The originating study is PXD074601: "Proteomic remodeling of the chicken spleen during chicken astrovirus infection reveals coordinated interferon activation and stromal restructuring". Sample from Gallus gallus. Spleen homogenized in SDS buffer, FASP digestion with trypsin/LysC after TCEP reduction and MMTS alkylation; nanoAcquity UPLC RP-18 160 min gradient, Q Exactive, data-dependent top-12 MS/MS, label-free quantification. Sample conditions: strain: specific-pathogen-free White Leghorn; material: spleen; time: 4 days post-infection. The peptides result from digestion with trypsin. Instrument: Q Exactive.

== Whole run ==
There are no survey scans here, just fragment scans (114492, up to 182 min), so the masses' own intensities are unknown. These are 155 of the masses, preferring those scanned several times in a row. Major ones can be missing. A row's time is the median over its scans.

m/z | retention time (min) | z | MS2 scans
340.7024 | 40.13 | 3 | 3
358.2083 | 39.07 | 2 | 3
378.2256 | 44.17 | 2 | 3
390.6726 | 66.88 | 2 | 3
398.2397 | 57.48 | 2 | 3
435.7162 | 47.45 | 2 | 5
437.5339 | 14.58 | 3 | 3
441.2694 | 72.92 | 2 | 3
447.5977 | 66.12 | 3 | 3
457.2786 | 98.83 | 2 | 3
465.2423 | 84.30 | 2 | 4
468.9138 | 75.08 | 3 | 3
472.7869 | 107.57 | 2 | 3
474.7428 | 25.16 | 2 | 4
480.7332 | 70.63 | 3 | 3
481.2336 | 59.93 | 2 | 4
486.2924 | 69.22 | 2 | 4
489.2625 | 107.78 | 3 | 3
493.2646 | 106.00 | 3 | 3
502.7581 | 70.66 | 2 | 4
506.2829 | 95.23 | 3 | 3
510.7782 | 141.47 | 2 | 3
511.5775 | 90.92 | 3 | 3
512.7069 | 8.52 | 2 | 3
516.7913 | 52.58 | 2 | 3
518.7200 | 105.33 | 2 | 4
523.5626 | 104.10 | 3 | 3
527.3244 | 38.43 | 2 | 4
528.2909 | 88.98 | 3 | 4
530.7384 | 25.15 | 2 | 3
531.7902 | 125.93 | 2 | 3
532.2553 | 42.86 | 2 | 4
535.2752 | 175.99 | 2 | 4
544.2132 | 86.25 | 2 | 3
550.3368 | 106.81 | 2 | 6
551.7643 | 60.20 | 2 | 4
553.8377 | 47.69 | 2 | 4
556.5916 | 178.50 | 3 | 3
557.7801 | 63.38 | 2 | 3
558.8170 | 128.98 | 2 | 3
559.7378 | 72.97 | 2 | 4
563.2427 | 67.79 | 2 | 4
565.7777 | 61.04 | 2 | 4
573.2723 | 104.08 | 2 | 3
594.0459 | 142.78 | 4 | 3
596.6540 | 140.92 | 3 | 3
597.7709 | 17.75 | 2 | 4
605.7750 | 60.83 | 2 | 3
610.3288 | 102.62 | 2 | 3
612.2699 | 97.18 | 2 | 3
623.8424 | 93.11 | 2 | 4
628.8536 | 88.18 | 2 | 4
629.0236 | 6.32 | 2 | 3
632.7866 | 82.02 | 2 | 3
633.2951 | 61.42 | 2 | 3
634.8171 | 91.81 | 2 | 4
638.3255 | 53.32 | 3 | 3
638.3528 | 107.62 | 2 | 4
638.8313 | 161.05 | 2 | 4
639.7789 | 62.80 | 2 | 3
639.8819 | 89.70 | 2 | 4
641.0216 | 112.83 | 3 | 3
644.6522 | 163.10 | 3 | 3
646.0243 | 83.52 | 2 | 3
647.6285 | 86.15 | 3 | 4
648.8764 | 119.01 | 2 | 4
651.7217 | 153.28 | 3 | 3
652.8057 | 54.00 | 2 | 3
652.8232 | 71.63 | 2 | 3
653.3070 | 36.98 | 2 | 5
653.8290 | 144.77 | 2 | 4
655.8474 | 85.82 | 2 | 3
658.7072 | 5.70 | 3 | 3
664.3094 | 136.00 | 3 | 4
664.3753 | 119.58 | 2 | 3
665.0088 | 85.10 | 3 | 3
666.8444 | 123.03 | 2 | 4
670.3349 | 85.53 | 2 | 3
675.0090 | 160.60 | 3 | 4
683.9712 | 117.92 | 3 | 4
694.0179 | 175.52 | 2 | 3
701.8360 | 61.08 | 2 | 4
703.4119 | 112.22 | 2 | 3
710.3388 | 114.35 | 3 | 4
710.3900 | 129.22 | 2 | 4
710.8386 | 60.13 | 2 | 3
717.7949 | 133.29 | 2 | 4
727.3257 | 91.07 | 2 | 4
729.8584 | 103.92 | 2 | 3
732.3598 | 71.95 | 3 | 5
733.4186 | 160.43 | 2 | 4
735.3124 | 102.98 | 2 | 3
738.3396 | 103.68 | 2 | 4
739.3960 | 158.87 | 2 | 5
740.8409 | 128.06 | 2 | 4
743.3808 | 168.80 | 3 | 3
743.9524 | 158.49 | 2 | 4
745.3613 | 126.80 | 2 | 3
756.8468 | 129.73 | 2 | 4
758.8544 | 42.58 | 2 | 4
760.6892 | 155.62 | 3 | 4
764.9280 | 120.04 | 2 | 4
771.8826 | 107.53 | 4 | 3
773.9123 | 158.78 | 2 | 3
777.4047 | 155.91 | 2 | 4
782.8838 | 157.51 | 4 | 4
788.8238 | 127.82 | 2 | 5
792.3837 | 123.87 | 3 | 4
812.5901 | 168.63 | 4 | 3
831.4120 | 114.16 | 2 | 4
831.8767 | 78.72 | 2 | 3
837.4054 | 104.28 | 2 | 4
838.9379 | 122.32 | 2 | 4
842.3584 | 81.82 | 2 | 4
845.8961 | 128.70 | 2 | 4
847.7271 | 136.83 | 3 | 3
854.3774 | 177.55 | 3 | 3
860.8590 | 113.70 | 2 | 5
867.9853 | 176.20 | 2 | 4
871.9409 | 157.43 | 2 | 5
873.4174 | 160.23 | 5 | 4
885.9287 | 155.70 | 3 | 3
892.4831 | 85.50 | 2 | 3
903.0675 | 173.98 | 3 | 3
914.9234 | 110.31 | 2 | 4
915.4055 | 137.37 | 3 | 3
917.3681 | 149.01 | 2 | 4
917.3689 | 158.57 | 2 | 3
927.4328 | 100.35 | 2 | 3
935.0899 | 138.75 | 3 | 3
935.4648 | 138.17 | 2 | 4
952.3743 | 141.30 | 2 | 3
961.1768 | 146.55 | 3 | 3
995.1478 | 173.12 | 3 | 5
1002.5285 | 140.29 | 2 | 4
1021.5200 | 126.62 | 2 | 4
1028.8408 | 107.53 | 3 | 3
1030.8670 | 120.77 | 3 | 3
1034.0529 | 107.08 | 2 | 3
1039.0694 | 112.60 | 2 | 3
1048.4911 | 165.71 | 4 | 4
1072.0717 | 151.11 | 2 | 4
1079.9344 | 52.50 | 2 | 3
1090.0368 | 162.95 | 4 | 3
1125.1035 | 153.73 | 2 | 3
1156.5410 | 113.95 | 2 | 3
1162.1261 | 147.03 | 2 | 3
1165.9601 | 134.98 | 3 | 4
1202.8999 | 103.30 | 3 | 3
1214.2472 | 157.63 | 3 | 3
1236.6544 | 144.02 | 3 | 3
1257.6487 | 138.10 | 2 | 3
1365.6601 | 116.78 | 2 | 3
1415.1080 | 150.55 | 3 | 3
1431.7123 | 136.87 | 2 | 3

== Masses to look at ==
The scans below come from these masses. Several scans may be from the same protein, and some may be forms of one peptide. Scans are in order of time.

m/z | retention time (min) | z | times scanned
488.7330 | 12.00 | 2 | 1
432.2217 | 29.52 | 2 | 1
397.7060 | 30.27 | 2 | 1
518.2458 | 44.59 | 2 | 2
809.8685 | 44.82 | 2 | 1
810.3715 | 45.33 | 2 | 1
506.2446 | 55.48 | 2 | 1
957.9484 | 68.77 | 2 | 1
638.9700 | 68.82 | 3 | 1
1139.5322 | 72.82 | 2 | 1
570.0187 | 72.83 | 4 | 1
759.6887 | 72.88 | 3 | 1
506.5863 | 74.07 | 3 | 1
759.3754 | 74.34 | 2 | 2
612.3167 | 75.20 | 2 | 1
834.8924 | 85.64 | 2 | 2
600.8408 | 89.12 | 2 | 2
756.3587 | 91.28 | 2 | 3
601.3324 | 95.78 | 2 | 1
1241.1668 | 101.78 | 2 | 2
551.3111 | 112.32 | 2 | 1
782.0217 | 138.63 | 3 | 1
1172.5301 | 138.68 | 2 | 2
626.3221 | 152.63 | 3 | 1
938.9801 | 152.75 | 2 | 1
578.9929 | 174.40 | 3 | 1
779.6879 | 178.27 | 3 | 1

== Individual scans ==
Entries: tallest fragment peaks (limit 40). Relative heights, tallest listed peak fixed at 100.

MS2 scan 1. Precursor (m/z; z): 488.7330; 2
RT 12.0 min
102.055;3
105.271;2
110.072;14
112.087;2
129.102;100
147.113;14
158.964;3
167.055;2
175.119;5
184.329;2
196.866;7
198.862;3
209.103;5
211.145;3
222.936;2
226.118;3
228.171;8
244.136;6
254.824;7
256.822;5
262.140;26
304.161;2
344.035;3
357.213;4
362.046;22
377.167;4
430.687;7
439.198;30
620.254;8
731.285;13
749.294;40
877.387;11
Rank 1: VKENEDDK [very strong, 99%]
From: Endoplasmin (HSP90B1, P08110)
Peak annotations:
mz,ion
102.055,imm E
129.102,y1-H2O
147.113,y1
211.145,b2-NH3
228.171,b2
262.140,y2
357.213,b3
377.167,y3
430.687,y7-NH3++
439.198,y7++
620.254,y5
731.285,y6-H2O
749.294,y6
877.387,y7

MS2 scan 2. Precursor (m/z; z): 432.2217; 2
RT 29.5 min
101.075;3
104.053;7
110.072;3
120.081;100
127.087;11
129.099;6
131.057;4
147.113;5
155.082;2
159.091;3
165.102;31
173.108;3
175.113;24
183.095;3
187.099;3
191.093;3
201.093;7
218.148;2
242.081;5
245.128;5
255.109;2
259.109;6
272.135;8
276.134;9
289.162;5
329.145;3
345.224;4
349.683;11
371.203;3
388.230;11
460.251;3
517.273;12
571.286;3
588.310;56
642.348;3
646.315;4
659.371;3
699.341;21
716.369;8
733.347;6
Rank 1: FQAEVNR [very strong, 99%]
From: Endoplasmin (HSP90B1, P08110)
Peak annotations:
mz,ion
120.081,imm F
259.109,b2-NH3
272.135,y2-NH3
276.134,b2
289.162,y2
329.145,internal QAE
349.683,y6-H2O++
371.203,y3-NH3
388.230,y3
517.273,y4
571.286,y5-NH3
588.310,y5
699.341,y6-NH3
716.369,y6

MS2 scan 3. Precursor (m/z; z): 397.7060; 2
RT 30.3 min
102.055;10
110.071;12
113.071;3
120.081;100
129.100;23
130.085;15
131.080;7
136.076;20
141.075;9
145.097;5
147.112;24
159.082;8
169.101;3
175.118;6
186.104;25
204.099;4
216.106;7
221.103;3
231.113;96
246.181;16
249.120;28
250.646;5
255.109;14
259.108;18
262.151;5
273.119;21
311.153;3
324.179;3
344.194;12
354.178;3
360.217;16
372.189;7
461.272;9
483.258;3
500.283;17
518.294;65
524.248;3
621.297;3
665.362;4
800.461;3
Rank 1: EFGTNVK [very strong, 99%]
From: Endoplasmin (HSP90B1, P08110)
Peak annotations:
mz,ion
102.055,a1
120.081,imm F
130.085,y1-NH3
147.112,y1
246.181,y2
250.646,y5-H2O++
255.109,internal GTN-H2O
259.108,b2-H2O
273.119,internal GTN
324.179,y6-H2O++
372.189,internal GTNV
461.272,y4
500.283,y5-H2O
518.294,y5
665.362,y6

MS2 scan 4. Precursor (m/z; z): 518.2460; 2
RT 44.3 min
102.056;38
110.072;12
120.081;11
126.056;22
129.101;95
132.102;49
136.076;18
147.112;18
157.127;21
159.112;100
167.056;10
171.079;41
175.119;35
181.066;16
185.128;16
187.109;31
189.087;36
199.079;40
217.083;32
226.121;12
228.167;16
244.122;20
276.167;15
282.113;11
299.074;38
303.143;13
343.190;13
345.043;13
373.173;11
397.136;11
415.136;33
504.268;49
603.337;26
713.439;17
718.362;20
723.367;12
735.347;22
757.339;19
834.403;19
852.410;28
Rank 1: ESTDVKDEL [very strong, 99%]
From: Endoplasmin (HSP90B1, P08110)
Peak annotations:
mz,ion
102.056,a1
132.102,y1
189.087,a2
217.083,b2
244.122,y4-NH3++
373.173,internal KDE
504.268,y4
603.337,y5
718.362,y6
757.339,b7-H2O

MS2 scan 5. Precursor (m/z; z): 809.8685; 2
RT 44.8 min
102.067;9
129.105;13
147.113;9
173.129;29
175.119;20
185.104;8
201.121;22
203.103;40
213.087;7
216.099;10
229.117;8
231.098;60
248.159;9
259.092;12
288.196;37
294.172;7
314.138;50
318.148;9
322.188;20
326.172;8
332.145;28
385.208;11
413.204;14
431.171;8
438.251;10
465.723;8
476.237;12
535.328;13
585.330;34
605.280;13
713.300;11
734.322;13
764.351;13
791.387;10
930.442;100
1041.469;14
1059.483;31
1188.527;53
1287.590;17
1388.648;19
Rank 1: TETVEEPVEEEEAK [very strong, 99%]
From: Endoplasmin (HSP90B1, P08110)
Peak annotations:
mz,ion
147.113,y1
201.121,y2-NH3
203.103,a2
213.087,b2-H2O
229.117,internal VE
231.098,b2
259.092,internal EE
314.138,b3-H2O
326.172,internal EPV
332.145,b3
413.204,b4-H2O
465.723,y8++
476.237,y4
605.280,y5
713.300,internal PVEEEE
734.322,y6
930.442,y8
1041.469,y9-H2O
1059.483,y9
1188.527,y10
1287.590,y11
1388.648,y12

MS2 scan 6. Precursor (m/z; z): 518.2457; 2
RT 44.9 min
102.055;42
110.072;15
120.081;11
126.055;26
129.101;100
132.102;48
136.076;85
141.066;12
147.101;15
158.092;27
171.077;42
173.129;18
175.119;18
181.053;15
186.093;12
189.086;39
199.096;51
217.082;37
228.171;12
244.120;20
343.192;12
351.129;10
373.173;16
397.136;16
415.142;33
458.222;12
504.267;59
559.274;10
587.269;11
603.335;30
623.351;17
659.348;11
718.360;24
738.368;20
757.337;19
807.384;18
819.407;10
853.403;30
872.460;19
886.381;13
The same precursor as scan 4. Recurring here: that scan's b2, y1, y4, y5 and y6.
Rank 1: ESTDVKDEL [very strong, 99%]
From: Endoplasmin (HSP90B1, P08110)
Peak annotations:
mz,ion
102.055,a1
132.102,y1
189.086,a2
217.082,b2
244.120,y4-NH3++
373.173,internal KDE
415.142,b4-H2O
458.222,internal DVKD
504.267,y4
603.335,y5
718.360,y6
757.337,b7-H2O
819.407,y7
886.381,b8-H2O

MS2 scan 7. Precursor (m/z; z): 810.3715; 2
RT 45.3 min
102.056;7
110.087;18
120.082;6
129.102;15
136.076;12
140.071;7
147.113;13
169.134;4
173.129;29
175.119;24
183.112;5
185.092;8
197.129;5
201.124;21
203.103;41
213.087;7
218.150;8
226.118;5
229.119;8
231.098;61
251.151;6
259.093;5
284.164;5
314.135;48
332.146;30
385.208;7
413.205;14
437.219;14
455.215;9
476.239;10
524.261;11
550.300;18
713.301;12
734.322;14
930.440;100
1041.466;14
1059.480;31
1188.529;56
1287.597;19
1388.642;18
Rank 1: TETVEEPVEEEEAK selected as M+1 [very strong, 99%]
From: Endoplasmin (HSP90B1, P08110)
Peak annotations:
mz,ion
102.056,imm E
129.102,y1-H2O
147.113,y1
169.134,internal PV-CO
197.129,internal PV
201.124,y2-NH3
203.103,a2
213.087,b2-H2O
218.150,y2
229.119,internal VE
231.098,b2
259.093,internal EE
314.135,b3-H2O
332.146,b3
413.205,b4-H2O
455.215,internal VEEP
476.239,y4
713.301,internal PVEEEE
734.322,y6
930.440,y8
1041.466,y9-H2O
1059.480,y9
1188.529,y10
1287.597,y11
1388.642,y12

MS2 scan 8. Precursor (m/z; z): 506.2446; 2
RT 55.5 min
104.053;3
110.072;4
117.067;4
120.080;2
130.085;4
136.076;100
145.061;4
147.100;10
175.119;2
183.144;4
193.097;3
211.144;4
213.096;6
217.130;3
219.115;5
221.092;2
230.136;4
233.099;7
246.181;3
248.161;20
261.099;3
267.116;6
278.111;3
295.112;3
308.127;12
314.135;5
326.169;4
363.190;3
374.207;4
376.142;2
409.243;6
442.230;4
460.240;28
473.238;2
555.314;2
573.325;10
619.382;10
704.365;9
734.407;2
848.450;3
Rank 1: SGYMLPDTK [very strong, 99%]
From: Endoplasmin (HSP90B1, P08110)
Peak annotations:
mz,ion
104.053,imm M
117.067,a2
130.085,y1-NH3
136.076,imm Y
145.061,b2
193.097,internal GY-CO
211.144,internal LP
221.092,internal GY
248.161,y2
267.116,internal YM-CO
295.112,internal YM
308.127,b3
314.135,internal PDT
326.169,internal LPD
363.190,y3
442.230,y4-H2O
460.240,y4
555.314,y5-H2O
573.325,y5
704.365,y6
Probable second peptide in the scan: YNDPIYVK [z=2] - y2 246.181, y3 409.243, y5 619.382, y6 734.407, y7 848.450

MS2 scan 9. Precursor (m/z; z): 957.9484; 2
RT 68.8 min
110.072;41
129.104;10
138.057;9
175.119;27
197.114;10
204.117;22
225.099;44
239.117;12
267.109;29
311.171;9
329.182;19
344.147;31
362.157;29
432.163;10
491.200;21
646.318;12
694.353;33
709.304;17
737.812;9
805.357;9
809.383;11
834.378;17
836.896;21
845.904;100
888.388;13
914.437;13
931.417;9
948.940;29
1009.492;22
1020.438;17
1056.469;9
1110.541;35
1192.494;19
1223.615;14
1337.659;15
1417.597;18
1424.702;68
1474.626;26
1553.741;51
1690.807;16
Rank 1: SHHESNLTSLDQYVER [very strong, 99%]
From: Endoplasmin (HSP90B1, P08110)
Peak annotations:
mz,ion
110.072,imm H
175.119,y1
225.099,b2
267.109,internal HE
311.171,internal NLT-H2O
329.182,internal NLT
344.147,b3-H2O
362.157,b3
491.200,b4
694.353,y5
805.357,b7
809.383,y6
836.896,y14-H2O++
845.904,y14++
888.388,b8-H2O
914.437,y15++
948.940,precursor-H2O++
1009.492,y8
1110.541,y9
1223.615,y10
1337.659,y11
1424.702,y12
1553.741,y13
1690.807,y14

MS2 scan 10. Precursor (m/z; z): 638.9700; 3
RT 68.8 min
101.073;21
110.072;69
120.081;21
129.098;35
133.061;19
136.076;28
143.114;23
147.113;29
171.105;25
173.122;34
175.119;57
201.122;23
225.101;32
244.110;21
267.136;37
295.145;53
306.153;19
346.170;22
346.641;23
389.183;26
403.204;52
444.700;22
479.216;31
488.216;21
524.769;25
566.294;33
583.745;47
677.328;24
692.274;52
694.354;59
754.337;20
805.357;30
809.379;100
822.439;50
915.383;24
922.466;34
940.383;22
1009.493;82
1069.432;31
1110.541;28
Same neutral mass as scan 9, in a different charge state and at about the same time. Shared peaks include scan 9's b2, b7, y1, y5, y6, y8 and y9.
Rank 1: SHHESNLTSLDQYVER [very strong, 99%]
From: Endoplasmin (HSP90B1, P08110)
Peak annotations:
mz,ion
110.072,imm H
136.076,imm Y
175.119,y1
201.122,internal SL
225.101,b2
346.641,b6++
444.700,b8-H2O++
488.216,b9-H2O++
566.294,y4
677.328,y5-NH3
692.274,b6
694.354,y5
805.357,b7
809.379,y6
922.466,y7
1009.493,y8
1110.541,y9

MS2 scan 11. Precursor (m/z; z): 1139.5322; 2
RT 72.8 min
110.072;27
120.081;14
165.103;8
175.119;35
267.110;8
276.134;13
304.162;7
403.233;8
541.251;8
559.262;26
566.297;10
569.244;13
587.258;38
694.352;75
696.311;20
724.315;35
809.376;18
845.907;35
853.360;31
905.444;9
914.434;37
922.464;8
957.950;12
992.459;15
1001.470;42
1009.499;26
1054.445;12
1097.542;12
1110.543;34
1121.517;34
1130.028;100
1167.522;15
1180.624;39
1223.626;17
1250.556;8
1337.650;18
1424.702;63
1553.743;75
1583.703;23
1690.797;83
Rank 1: FQSSHHESNLTSLDQYVER selected as M+1 [very strong, 99%]
From: Endoplasmin (HSP90B1, P08110)
Peak annotations:
mz,ion
110.072,imm H
120.081,imm F
175.119,y1
267.110,internal HE
276.134,b2
304.162,y2
403.233,y3
559.262,a5
566.297,y4
569.244,b5-H2O
587.258,b5
694.352,y5
724.315,b6
809.376,y6
845.907,y14++
853.360,b7
905.444,y7-NH3
914.434,y15++
922.464,y7
957.950,y16++
992.459,y8-NH3
1001.470,y17++
1009.499,y8
1054.445,b9
1110.543,y9
1130.028,precursor-H2O++
1167.522,b10
1223.626,y10
1250.556,b11-H2O
1424.702,y12
1553.743,y13
1583.703,b14
1690.797,y14

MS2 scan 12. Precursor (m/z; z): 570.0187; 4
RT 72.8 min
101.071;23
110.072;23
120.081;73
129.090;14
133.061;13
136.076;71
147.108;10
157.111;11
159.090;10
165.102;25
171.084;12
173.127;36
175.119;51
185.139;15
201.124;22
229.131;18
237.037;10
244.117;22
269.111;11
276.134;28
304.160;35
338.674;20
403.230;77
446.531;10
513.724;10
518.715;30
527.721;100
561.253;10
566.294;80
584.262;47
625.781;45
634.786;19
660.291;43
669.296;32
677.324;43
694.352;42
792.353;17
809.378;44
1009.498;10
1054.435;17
Against scan 10, this peptide measures about 362.16 Da heavier. Recurring here: that scan's y1, y4, y5, y6 and y8. Shifted by that mass, divided by the ion's charge: that scan's b6 to 1054.435 (b9 here), b6++ to 527.721 (b9++ here).
Rank 1: FQSSHHESNLTSLDQYVER [very strong, 99%]
From: Endoplasmin (HSP90B1, P08110)
Peak annotations:
mz,ion
101.071,imm Q
110.072,imm H
120.081,imm F
136.076,imm Y
173.127,internal SL-CO
175.119,y1
201.124,internal SL
276.134,b2
304.160,y2
338.674,y5-H2O++
403.230,y3
518.715,b9-H2O++
527.721,b9++
566.294,y4
584.262,b10++
625.781,b11-H2O++
634.786,b11++
669.296,b12-H2O++
677.324,y5-NH3
694.352,y5
792.353,b14++
809.378,y6
1009.498,y8
1054.435,b9

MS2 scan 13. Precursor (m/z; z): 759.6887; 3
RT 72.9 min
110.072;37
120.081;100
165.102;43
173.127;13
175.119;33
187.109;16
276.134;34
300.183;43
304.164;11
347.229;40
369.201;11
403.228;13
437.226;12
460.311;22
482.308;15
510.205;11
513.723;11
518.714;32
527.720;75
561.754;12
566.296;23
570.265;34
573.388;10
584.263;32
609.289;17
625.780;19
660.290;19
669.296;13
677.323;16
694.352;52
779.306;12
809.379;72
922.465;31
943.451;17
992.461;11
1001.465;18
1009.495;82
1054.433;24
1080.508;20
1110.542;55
The same neutral mass as scan 12, in a different charge state and at about the same time. Shared peaks include that scan's b10++, y1, y2, y3, y4, y5, y6 and y8.
Rank 1: FQSSHHESNLTSLDQYVER [very strong, 99%]
From: Endoplasmin (HSP90B1, P08110)
Peak annotations:
mz,ion
110.072,imm H
120.081,imm F
175.119,y1
276.134,b2
304.164,y2
403.228,y3
518.714,b9-H2O++
527.720,b9++
566.296,y4
584.263,b10++
625.780,b11-H2O++
669.296,b12-H2O++
677.323,y5-NH3
694.352,y5
809.379,y6
922.465,y7
992.461,y8-NH3
1001.465,y17++
1009.495,y8
1054.433,b9
1110.542,y9

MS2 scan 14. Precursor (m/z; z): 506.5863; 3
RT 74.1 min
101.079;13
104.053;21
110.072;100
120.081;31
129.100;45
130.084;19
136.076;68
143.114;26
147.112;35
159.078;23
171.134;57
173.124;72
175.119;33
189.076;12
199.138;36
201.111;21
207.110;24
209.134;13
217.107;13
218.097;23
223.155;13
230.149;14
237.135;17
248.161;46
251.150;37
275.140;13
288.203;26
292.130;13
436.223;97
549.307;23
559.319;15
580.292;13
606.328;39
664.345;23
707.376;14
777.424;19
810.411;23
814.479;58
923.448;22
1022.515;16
Rank 1: NMLHVTDTGIGMTK [very strong, 99%]
From: Endoplasmin (HSP90B1, P08110)
Peak annotations:
mz,ion
104.053,imm M
110.072,imm H
147.112,y1
218.097,a2
230.149,y2-H2O
248.161,y2
436.223,y4
549.307,y5
580.292,y11++
606.328,y6
707.376,y7
923.448,y9
1022.515,y10

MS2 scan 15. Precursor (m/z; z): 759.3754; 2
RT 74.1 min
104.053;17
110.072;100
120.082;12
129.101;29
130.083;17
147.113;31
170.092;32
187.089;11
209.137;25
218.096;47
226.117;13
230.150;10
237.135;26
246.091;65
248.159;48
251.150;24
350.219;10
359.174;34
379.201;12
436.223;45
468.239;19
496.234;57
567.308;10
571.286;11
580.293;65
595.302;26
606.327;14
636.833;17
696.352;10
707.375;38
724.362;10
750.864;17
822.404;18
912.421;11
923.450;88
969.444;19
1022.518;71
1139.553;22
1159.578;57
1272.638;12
Same neutral mass as scan 14, at another charge and at about the same time. The peaks in common include that scan's y1, y2, y4, y6, y7, y9, y10 and y11++.
Rank 1: NMLHVTDTGIGMTK [very strong, 99%]
From: Endoplasmin (HSP90B1, P08110)
Peak annotations:
mz,ion
104.053,imm M
110.072,imm H
129.101,y1-H2O
147.113,y1
218.096,a2
230.150,y2-H2O
237.135,internal HV
246.091,b2
248.159,y2
251.150,internal LH
350.219,internal LHV
359.174,b3
379.201,y3
436.223,y4
468.239,a4
496.234,b4
567.308,a5
571.286,y11-H2O++
580.293,y11++
595.302,b5
606.327,y6
636.833,y12++
696.352,b6
707.375,y7
750.864,precursor-NH3++
822.404,y8
912.421,b8
923.450,y9
969.444,b9
1022.518,y10
1139.553,b11
1159.578,y11

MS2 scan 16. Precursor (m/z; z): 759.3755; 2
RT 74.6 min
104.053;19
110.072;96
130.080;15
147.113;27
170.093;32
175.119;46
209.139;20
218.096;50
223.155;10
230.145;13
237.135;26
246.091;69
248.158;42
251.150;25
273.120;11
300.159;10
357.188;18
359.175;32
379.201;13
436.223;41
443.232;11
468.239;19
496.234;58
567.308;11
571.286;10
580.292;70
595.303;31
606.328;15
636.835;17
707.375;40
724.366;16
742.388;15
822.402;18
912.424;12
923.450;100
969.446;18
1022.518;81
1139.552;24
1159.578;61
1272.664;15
Same precursor as scan 15. The peaks in common include that scan's y6, y7, y8, y9, y10, y11, y11++ and y12++.
Rank 1: NMLHVTDTGIGMTK [very strong, 99%]
From: Endoplasmin (HSP90B1, P08110)
Peak annotations:
mz,ion
104.053,imm M
110.072,imm H
147.113,y1
209.139,internal HV-CO
218.096,a2
223.155,internal LH-CO
237.135,internal HV
246.091,b2
248.158,y2
251.150,internal LH
359.175,b3
379.201,y3
436.223,y4
468.239,a4
496.234,b4
567.308,a5
571.286,y11-H2O++
580.292,y11++
595.303,b5
606.328,y6
636.835,y12++
707.375,y7
822.402,y8
912.424,b8
923.450,y9
969.446,b9
1022.518,y10
1139.552,b11
1159.578,y11
1272.664,y12

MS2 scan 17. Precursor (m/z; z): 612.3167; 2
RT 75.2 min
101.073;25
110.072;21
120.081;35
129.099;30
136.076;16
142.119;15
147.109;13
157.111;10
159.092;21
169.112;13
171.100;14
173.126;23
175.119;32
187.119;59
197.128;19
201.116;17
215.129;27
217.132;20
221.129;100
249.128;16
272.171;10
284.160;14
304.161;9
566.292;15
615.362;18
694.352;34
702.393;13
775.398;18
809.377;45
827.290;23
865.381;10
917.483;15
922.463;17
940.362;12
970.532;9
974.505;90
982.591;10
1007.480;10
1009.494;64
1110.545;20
Against scan 9, the neutral mass is about 691.26 Da lighter. Shared peaks include that scan's y1, y5, y6, y8 and y9.
Rank 1: LTSLDQYVER [very strong, 99%]
From: Endoplasmin (HSP90B1, P08110)
Peak annotations:
mz,ion
136.076,imm Y
175.119,y1
197.128,b2-H2O
284.160,b3-H2O
304.161,y2
566.292,y4
694.352,y5
809.377,y6
922.463,y7
1009.494,y8
1110.545,y9

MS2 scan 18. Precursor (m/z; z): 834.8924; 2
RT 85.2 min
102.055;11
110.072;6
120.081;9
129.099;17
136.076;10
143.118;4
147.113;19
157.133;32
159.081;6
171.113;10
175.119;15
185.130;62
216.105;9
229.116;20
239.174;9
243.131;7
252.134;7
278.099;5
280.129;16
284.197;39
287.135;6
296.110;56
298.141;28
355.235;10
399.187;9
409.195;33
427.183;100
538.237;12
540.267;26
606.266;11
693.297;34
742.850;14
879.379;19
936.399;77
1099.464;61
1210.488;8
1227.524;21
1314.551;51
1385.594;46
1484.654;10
Rank 1: ALVASQYGWSGNMER [very strong, 99%]
From: Endoplasmin (HSP90B1, P08110)
Peak annotations:
mz,ion
102.055,imm E
136.076,imm Y
143.118,internal VA-CO
157.133,a2
171.113,internal VA
175.119,y1
185.130,b2
284.197,b3
287.135,y2-NH3
355.235,b4
606.266,y5
693.297,y6
879.379,y7
936.399,y8
1099.464,y9
1210.488,y10-NH3
1227.524,y10
1314.551,y11
1385.594,y12
1484.654,y13

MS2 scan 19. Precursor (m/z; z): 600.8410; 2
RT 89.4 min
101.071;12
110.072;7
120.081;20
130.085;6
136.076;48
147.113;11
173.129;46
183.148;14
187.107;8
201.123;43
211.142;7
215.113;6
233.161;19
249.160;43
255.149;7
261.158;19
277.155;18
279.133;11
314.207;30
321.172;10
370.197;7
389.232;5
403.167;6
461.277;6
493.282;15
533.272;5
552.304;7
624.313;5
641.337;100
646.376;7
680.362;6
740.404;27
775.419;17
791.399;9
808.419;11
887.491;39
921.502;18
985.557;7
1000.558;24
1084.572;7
Rank 1: SILFVPNSAPR [strong, 90%]
From: Endoplasmin (HSP90B1, P08110)
Peak annotations:
mz,ion
120.081,imm F
173.129,a2
201.123,b2
255.149,y2-NH3
261.158,internal LF
314.207,b3
321.172,y6++
461.277,b4
624.313,y6-NH3
641.337,y6
740.404,y7
1000.558,y9

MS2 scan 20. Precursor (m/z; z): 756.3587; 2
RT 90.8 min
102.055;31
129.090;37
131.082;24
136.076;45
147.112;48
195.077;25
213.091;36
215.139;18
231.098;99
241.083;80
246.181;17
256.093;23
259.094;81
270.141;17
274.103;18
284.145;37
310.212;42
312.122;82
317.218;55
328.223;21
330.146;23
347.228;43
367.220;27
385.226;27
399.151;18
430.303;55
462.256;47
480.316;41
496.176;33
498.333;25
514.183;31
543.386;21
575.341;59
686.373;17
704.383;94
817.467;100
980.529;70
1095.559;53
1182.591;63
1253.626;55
Rank 1: EEASDYLELDTVK [very strong, 99%]
From: Endoplasmin (HSP90B1, P08110)
Peak annotations:
mz,ion
102.055,a1
136.076,imm Y
147.112,y1
231.098,a2
241.083,b2-H2O
246.181,y2
256.093,internal ASD-H2O
259.094,b2
274.103,internal ASD
312.122,b3-H2O
347.228,y3
399.151,b4-H2O
462.256,y4
514.183,b5-H2O
575.341,y5
686.373,y6-H2O
704.383,y6
817.467,y7
980.529,y8
1095.559,y9
1182.591,y10
1253.626,y11

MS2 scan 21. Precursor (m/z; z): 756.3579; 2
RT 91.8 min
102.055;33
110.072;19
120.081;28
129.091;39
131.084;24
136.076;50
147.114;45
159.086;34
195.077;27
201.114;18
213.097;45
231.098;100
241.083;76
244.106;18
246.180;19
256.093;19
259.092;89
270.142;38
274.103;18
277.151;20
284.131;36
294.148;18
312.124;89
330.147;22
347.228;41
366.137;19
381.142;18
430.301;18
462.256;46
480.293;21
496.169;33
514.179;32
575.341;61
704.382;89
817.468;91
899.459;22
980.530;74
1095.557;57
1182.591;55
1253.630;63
The same precursor as scan 20. The peaks in common include that scan's y4, y5, y6, y7, y8, y9, y10 and y11.
Rank 1: EEASDYLELDTVK [very strong, 99%]
From: Endoplasmin (HSP90B1, P08110)
Peak annotations:
mz,ion
102.055,a1
136.076,imm Y
147.114,y1
231.098,a2
241.083,b2-H2O
246.180,y2
256.093,internal ASD-H2O
259.092,b2
274.103,internal ASD
312.124,b3-H2O
347.228,y3
462.256,y4
514.179,b5-H2O
575.341,y5
704.382,y6
817.468,y7
980.530,y8
1095.557,y9
1182.591,y10
1253.630,y11

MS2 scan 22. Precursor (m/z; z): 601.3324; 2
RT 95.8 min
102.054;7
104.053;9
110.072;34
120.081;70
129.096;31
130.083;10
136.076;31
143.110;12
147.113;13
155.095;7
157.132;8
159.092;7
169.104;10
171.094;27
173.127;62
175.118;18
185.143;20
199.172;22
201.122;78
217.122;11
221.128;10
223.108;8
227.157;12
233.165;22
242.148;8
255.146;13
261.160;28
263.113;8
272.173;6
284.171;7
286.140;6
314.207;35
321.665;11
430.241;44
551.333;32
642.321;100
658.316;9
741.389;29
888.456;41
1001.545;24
Compared with scan 19, the neutral mass is about 0.98 Da heavier. Recurring here: scan 19's b2 and b3. Shifted by that mass, divided by the ion's charge: that scan's y6 to 642.321, y6++ to 321.665, y7 to 741.389, y9 to 1001.545.
Rank 1: SILFVPN(deam)SAPR [very strong, 99%]
From: Endoplasmin (HSP90B1, P08110)
Peak annotations:
mz,ion
120.081,imm F
173.127,a2
175.118,y1
201.122,b2
233.165,internal LF-CO
255.146,y2-NH3
261.160,internal LF
272.173,y2
314.207,b3
321.665,y6++
430.241,y4
642.321,y6
741.389,y7
888.456,y8
1001.545,y9

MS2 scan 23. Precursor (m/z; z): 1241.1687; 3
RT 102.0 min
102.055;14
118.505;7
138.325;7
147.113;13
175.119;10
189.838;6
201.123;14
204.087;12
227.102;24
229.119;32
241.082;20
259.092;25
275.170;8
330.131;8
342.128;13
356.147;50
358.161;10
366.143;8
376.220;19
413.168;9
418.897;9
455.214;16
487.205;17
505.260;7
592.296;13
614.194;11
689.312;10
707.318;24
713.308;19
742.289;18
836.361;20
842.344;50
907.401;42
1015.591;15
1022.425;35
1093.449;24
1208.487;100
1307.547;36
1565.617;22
Rank 1: VEEEPEEPEDAAEEAEQDEEEVDADAEDSETQK selected as M+1 [very strong, 98%]
From: Endoplasmin (HSP90B1, P08110)
Peak annotations:
mz,ion
102.055,imm E
147.113,y1
201.123,a2
227.102,internal EP
229.119,b2
241.082,internal EE-H2O
259.092,internal EE
275.170,y2
330.131,internal AEE
342.128,internal PED
356.147,internal EEP
358.161,b3
376.220,y3
413.168,internal PEDA
487.205,b4
505.260,y4
592.296,y5
689.312,y6-H2O
707.318,y6
713.308,b6
836.361,y7
842.344,b7
907.401,y8
1022.425,y9
1093.449,y10
1208.487,y11
1307.547,y12
1565.617,y14

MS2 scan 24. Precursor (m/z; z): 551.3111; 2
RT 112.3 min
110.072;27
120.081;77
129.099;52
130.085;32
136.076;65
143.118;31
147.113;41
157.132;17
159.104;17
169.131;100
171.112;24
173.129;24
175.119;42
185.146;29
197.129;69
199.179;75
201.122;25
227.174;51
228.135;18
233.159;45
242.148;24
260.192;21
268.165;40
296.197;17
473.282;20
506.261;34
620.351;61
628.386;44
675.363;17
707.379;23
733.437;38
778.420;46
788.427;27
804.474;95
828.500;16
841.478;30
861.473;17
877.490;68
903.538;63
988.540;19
Rank 1: LSLNIDLDAK [strong, 90%]
From: Endoplasmin (HSP90B1, P08110)
Peak annotations:
mz,ion
130.085,y1-NH3
147.113,y1
173.129,a2
201.122,b2
296.197,b3-H2O
788.427,y7
988.540,y9
Probable second peptide in the scan: VPVALFALNR [z=2] - y1 175.119, b2 197.129, y4 473.282, y5 620.351, y6 733.437, y7 804.474, y8 903.538

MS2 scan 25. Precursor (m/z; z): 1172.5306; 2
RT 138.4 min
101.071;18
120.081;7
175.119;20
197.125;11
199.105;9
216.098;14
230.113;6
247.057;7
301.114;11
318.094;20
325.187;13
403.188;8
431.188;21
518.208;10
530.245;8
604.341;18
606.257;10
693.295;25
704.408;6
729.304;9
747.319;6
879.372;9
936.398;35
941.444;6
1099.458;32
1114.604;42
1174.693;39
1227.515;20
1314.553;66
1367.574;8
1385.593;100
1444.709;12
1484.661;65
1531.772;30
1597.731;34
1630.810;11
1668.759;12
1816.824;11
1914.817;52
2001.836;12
Against scan 18, the neutral mass is about 675.28 Da heavier. Recurring here: scan 18's y6, y7, y8, y9, y10, y11, y12 and y13.
Rank 1: LTQSPC(mmts)ALVASQYGWSGNMER [very strong, 99%]
From: Endoplasmin (HSP90B1, P08110)
Peak annotations:
mz,ion
101.071,imm Q
175.119,y1
197.125,b2-H2O
216.098,internal QS
230.113,internal TQ
247.057,internal PC(mmts)
318.094,internal PC(mmts)A
325.187,b3-H2O
530.245,internal PC(mmts)ALV
606.257,y5
693.295,y6
729.304,b7-H2O
747.319,b7
879.372,y7
936.398,y8
941.444,b9-H2O
1099.458,y9
1227.515,y10
1314.553,y11
1367.574,y12-H2O
1385.593,y12
1484.661,y13
1597.731,y14
1668.759,y15
1914.817,y17
2001.836,y18

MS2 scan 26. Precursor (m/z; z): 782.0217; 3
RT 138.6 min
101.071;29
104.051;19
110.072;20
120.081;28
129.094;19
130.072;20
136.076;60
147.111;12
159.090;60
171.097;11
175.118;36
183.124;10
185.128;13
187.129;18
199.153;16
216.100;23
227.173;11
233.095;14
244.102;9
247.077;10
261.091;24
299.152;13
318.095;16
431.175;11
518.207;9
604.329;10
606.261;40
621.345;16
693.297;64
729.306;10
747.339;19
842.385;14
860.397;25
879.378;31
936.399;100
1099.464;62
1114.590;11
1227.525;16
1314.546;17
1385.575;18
The same neutral mass as scan 25, at another charge and at about the same time. Recurring here: that scan's y5, y6, y7, y8, y9, y10, y11 and y12.
Rank 1: LTQSPC(mmts)ALVASQYGWSGNMER [very strong, 99%]
From: Endoplasmin (HSP90B1, P08110)
Peak annotations:
mz,ion
101.071,imm Q
104.051,imm M
136.076,imm Y
159.090,imm W
175.118,y1
185.128,internal AL
233.095,internal ME-CO
261.091,internal ME
318.095,internal PC(mmts)A
431.175,internal PC(mmts)AL
606.261,y5
693.297,y6
729.306,b7-H2O
842.385,b8-H2O
860.397,b8
879.378,y7
936.399,y8
1099.464,y9
1227.525,y10
1314.546,y11
1385.575,y12

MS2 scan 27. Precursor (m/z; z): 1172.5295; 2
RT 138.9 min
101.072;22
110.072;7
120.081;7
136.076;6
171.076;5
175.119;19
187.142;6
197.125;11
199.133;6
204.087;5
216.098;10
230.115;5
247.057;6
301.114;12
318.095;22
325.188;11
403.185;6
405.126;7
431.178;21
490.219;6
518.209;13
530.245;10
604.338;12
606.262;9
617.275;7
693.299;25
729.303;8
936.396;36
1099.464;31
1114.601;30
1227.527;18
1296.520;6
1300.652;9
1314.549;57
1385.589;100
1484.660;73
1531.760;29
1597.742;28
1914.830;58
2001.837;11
Same neutral mass as scan 26, in a different charge state and at about the same time. Shared peaks include that scan's y1, y5, y6, y8, y9, y10, y11 and y12.
Rank 1: LTQSPC(mmts)ALVASQYGWSGNMER [very strong, 99%]
From: Endoplasmin (HSP90B1, P08110)
Peak annotations:
mz,ion
101.072,imm Q
136.076,imm Y
175.119,y1
187.142,a2
216.098,internal QS
230.115,internal TQ
247.057,internal PC(mmts)
318.095,internal PC(mmts)A
325.188,b3-H2O
405.126,internal SPC(mmts)A
431.178,internal PC(mmts)AL
530.245,internal PC(mmts)ALV
606.262,y5
693.299,y6
729.303,b7-H2O
936.396,y8
1099.464,y9
1227.527,y10
1314.549,y11
1385.589,y12
1484.660,y13
1597.742,y14
1914.830,y17

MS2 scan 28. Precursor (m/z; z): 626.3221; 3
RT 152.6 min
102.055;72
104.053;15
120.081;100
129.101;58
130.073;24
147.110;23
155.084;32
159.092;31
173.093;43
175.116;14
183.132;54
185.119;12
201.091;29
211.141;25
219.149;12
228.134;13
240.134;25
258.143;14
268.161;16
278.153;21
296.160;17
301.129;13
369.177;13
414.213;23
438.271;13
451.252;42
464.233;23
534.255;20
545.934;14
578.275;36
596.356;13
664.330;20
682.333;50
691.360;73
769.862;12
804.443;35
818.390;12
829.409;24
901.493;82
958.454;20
Rank 1: EALEKEFEPLLNWMK [very strong, 99%]
From: Endoplasmin (HSP90B1, P08110)
Peak annotations:
mz,ion
102.055,a1
104.053,imm M
120.081,imm F
129.101,y1-H2O
147.110,y1
159.092,imm W
173.093,a2
228.134,internal LN
240.134,internal EK-H2O
258.143,internal EK
278.153,y2
296.160,b3-H2O
301.129,internal NW
414.213,internal LNW
438.271,internal PLLN
451.252,y7++
464.233,y3
534.255,internal EKEF
578.275,y4
682.333,b6-H2O
691.360,y5
804.443,y6
829.409,b7-H2O
901.493,y7
958.454,b8-H2O

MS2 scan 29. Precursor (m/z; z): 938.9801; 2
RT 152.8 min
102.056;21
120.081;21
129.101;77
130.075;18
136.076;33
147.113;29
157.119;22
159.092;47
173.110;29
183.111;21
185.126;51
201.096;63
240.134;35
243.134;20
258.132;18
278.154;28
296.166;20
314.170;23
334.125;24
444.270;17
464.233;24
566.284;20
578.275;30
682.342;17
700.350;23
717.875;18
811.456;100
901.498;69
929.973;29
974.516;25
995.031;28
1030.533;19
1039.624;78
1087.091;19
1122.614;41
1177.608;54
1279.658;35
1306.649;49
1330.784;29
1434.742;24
The same neutral mass as scan 28, in a different charge state and at about the same time. Shared peaks include scan 28's y1, y2, y3, y4 and y7.
Rank 1: EALEKEFEPLLNWMK [very strong, 98%]
From: Endoplasmin (HSP90B1, P08110)
Peak annotations:
mz,ion
102.056,a1
120.081,imm F
129.101,y1-H2O
147.113,y1
159.092,imm W
243.134,internal LE
278.154,y2
314.170,b3
464.233,y3
578.275,y4
682.342,b6-H2O
700.350,b6
717.875,y11++
901.498,y7
929.973,precursor-H2O++
1030.533,y8
1177.608,y9
1306.649,y10
1434.742,y11
Probable second peptide in the scan: LAC(mmts)YVTGFYPPEIEVK [z=2] - b3 334.125, y7 811.456, y8 974.516, y11 1279.658

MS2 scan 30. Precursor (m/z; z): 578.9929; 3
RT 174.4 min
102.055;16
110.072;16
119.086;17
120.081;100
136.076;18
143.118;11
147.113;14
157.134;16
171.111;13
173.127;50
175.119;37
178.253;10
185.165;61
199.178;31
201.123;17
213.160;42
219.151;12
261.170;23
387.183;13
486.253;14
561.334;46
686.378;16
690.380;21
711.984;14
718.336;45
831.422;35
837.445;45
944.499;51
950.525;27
Rank 1: TVSDLAVVLFETATLR [strong, 90%]
From: Endoplasmin (HSP90B1, P08110)
Peak annotations:
mz,ion
102.055,imm E
120.081,imm F
143.118,internal AV-CO
171.111,internal AV
173.127,a2
175.119,y1
185.165,internal VL-CO
201.123,b2
213.160,internal VL
561.334,y5
686.378,b7
690.380,y6
837.445,y7
950.525,y8

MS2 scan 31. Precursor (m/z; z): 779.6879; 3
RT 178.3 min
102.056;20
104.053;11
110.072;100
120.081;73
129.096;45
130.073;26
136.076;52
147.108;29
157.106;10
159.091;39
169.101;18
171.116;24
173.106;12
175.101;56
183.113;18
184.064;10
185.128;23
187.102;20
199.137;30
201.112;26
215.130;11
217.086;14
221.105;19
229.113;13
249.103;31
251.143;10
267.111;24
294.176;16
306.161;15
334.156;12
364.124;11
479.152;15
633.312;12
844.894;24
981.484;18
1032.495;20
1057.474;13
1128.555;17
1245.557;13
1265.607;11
Rank 1: EHDDPMAYIHFTAEGEVTFK [strong, 90%]
From: Endoplasmin (HSP90B1, P08110)
Peak annotations:
mz,ion
102.056,a1
104.053,imm M
110.072,imm H
120.081,imm F
136.076,imm Y
249.103,b2-H2O
267.111,b2
294.176,y2
364.124,b3-H2O
479.152,b4-H2O
633.312,y11++
981.484,y9
1128.555,y10
1265.607,y11

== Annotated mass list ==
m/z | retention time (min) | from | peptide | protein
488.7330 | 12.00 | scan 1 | VKENEDDK | HSP90B1
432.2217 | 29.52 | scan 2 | FQAEVNR | HSP90B1
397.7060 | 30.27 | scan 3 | EFGTNVK | HSP90B1
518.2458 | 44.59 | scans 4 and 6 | ESTDVKDEL | HSP90B1
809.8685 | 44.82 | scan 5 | TETVEEPVEEEEAK | HSP90B1
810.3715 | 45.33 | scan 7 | TETVEEPVEEEEAK selected as M+1 | HSP90B1
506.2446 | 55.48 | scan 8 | SGYMLPDTK | HSP90B1
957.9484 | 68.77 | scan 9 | SHHESNLTSLDQYVER | HSP90B1
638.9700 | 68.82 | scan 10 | SHHESNLTSLDQYVER | HSP90B1
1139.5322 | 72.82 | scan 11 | FQSSHHESNLTSLDQYVER selected as M+1 | HSP90B1
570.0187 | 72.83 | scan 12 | FQSSHHESNLTSLDQYVER | HSP90B1
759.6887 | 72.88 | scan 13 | FQSSHHESNLTSLDQYVER | HSP90B1
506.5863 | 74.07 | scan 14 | NMLHVTDTGIGMTK | HSP90B1
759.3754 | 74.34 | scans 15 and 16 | NMLHVTDTGIGMTK | HSP90B1
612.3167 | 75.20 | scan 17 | LTSLDQYVER | HSP90B1
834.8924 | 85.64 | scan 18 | ALVASQYGWSGNMER | HSP90B1
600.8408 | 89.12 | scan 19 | SILFVPNSAPR | HSP90B1
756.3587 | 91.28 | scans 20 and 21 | EEASDYLELDTVK | HSP90B1
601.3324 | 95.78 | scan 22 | SILFVPN(deam)SAPR | HSP90B1
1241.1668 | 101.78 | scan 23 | VEEEPEEPEDAAEEAEQDEEEVDADAEDSETQK selected as M+1 | HSP90B1
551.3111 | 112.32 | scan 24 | LSLNIDLDAK | HSP90B1
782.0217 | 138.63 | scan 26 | LTQSPC(mmts)ALVASQYGWSGNMER | HSP90B1
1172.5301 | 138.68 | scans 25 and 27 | LTQSPC(mmts)ALVASQYGWSGNMER | HSP90B1
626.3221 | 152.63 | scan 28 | EALEKEFEPLLNWMK | HSP90B1
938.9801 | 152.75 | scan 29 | EALEKEFEPLLNWMK | HSP90B1
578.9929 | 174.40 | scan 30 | TVSDLAVVLFETATLR | HSP90B1
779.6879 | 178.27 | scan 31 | EHDDPMAYIHFTAEGEVTFK | HSP90B1

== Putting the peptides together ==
- Scans 1, 2, 3, 4, 5, 6, 7, 8, 9, 10, 11, 12, 13, 14, 15, 16, 17, 18, 19, 20, 21, 22, 23, 24, 25, 26, 27, 28, 29, 30 and 31: 19 peptides of Endoplasmin (HSP90B1, P08110). These scans cover residues 77-83, 142-155, 252-264, 285-298, 364-394, 486-492, 511-529, 608-622, 639-659, 700-732 and 744-795 of its 795 residues.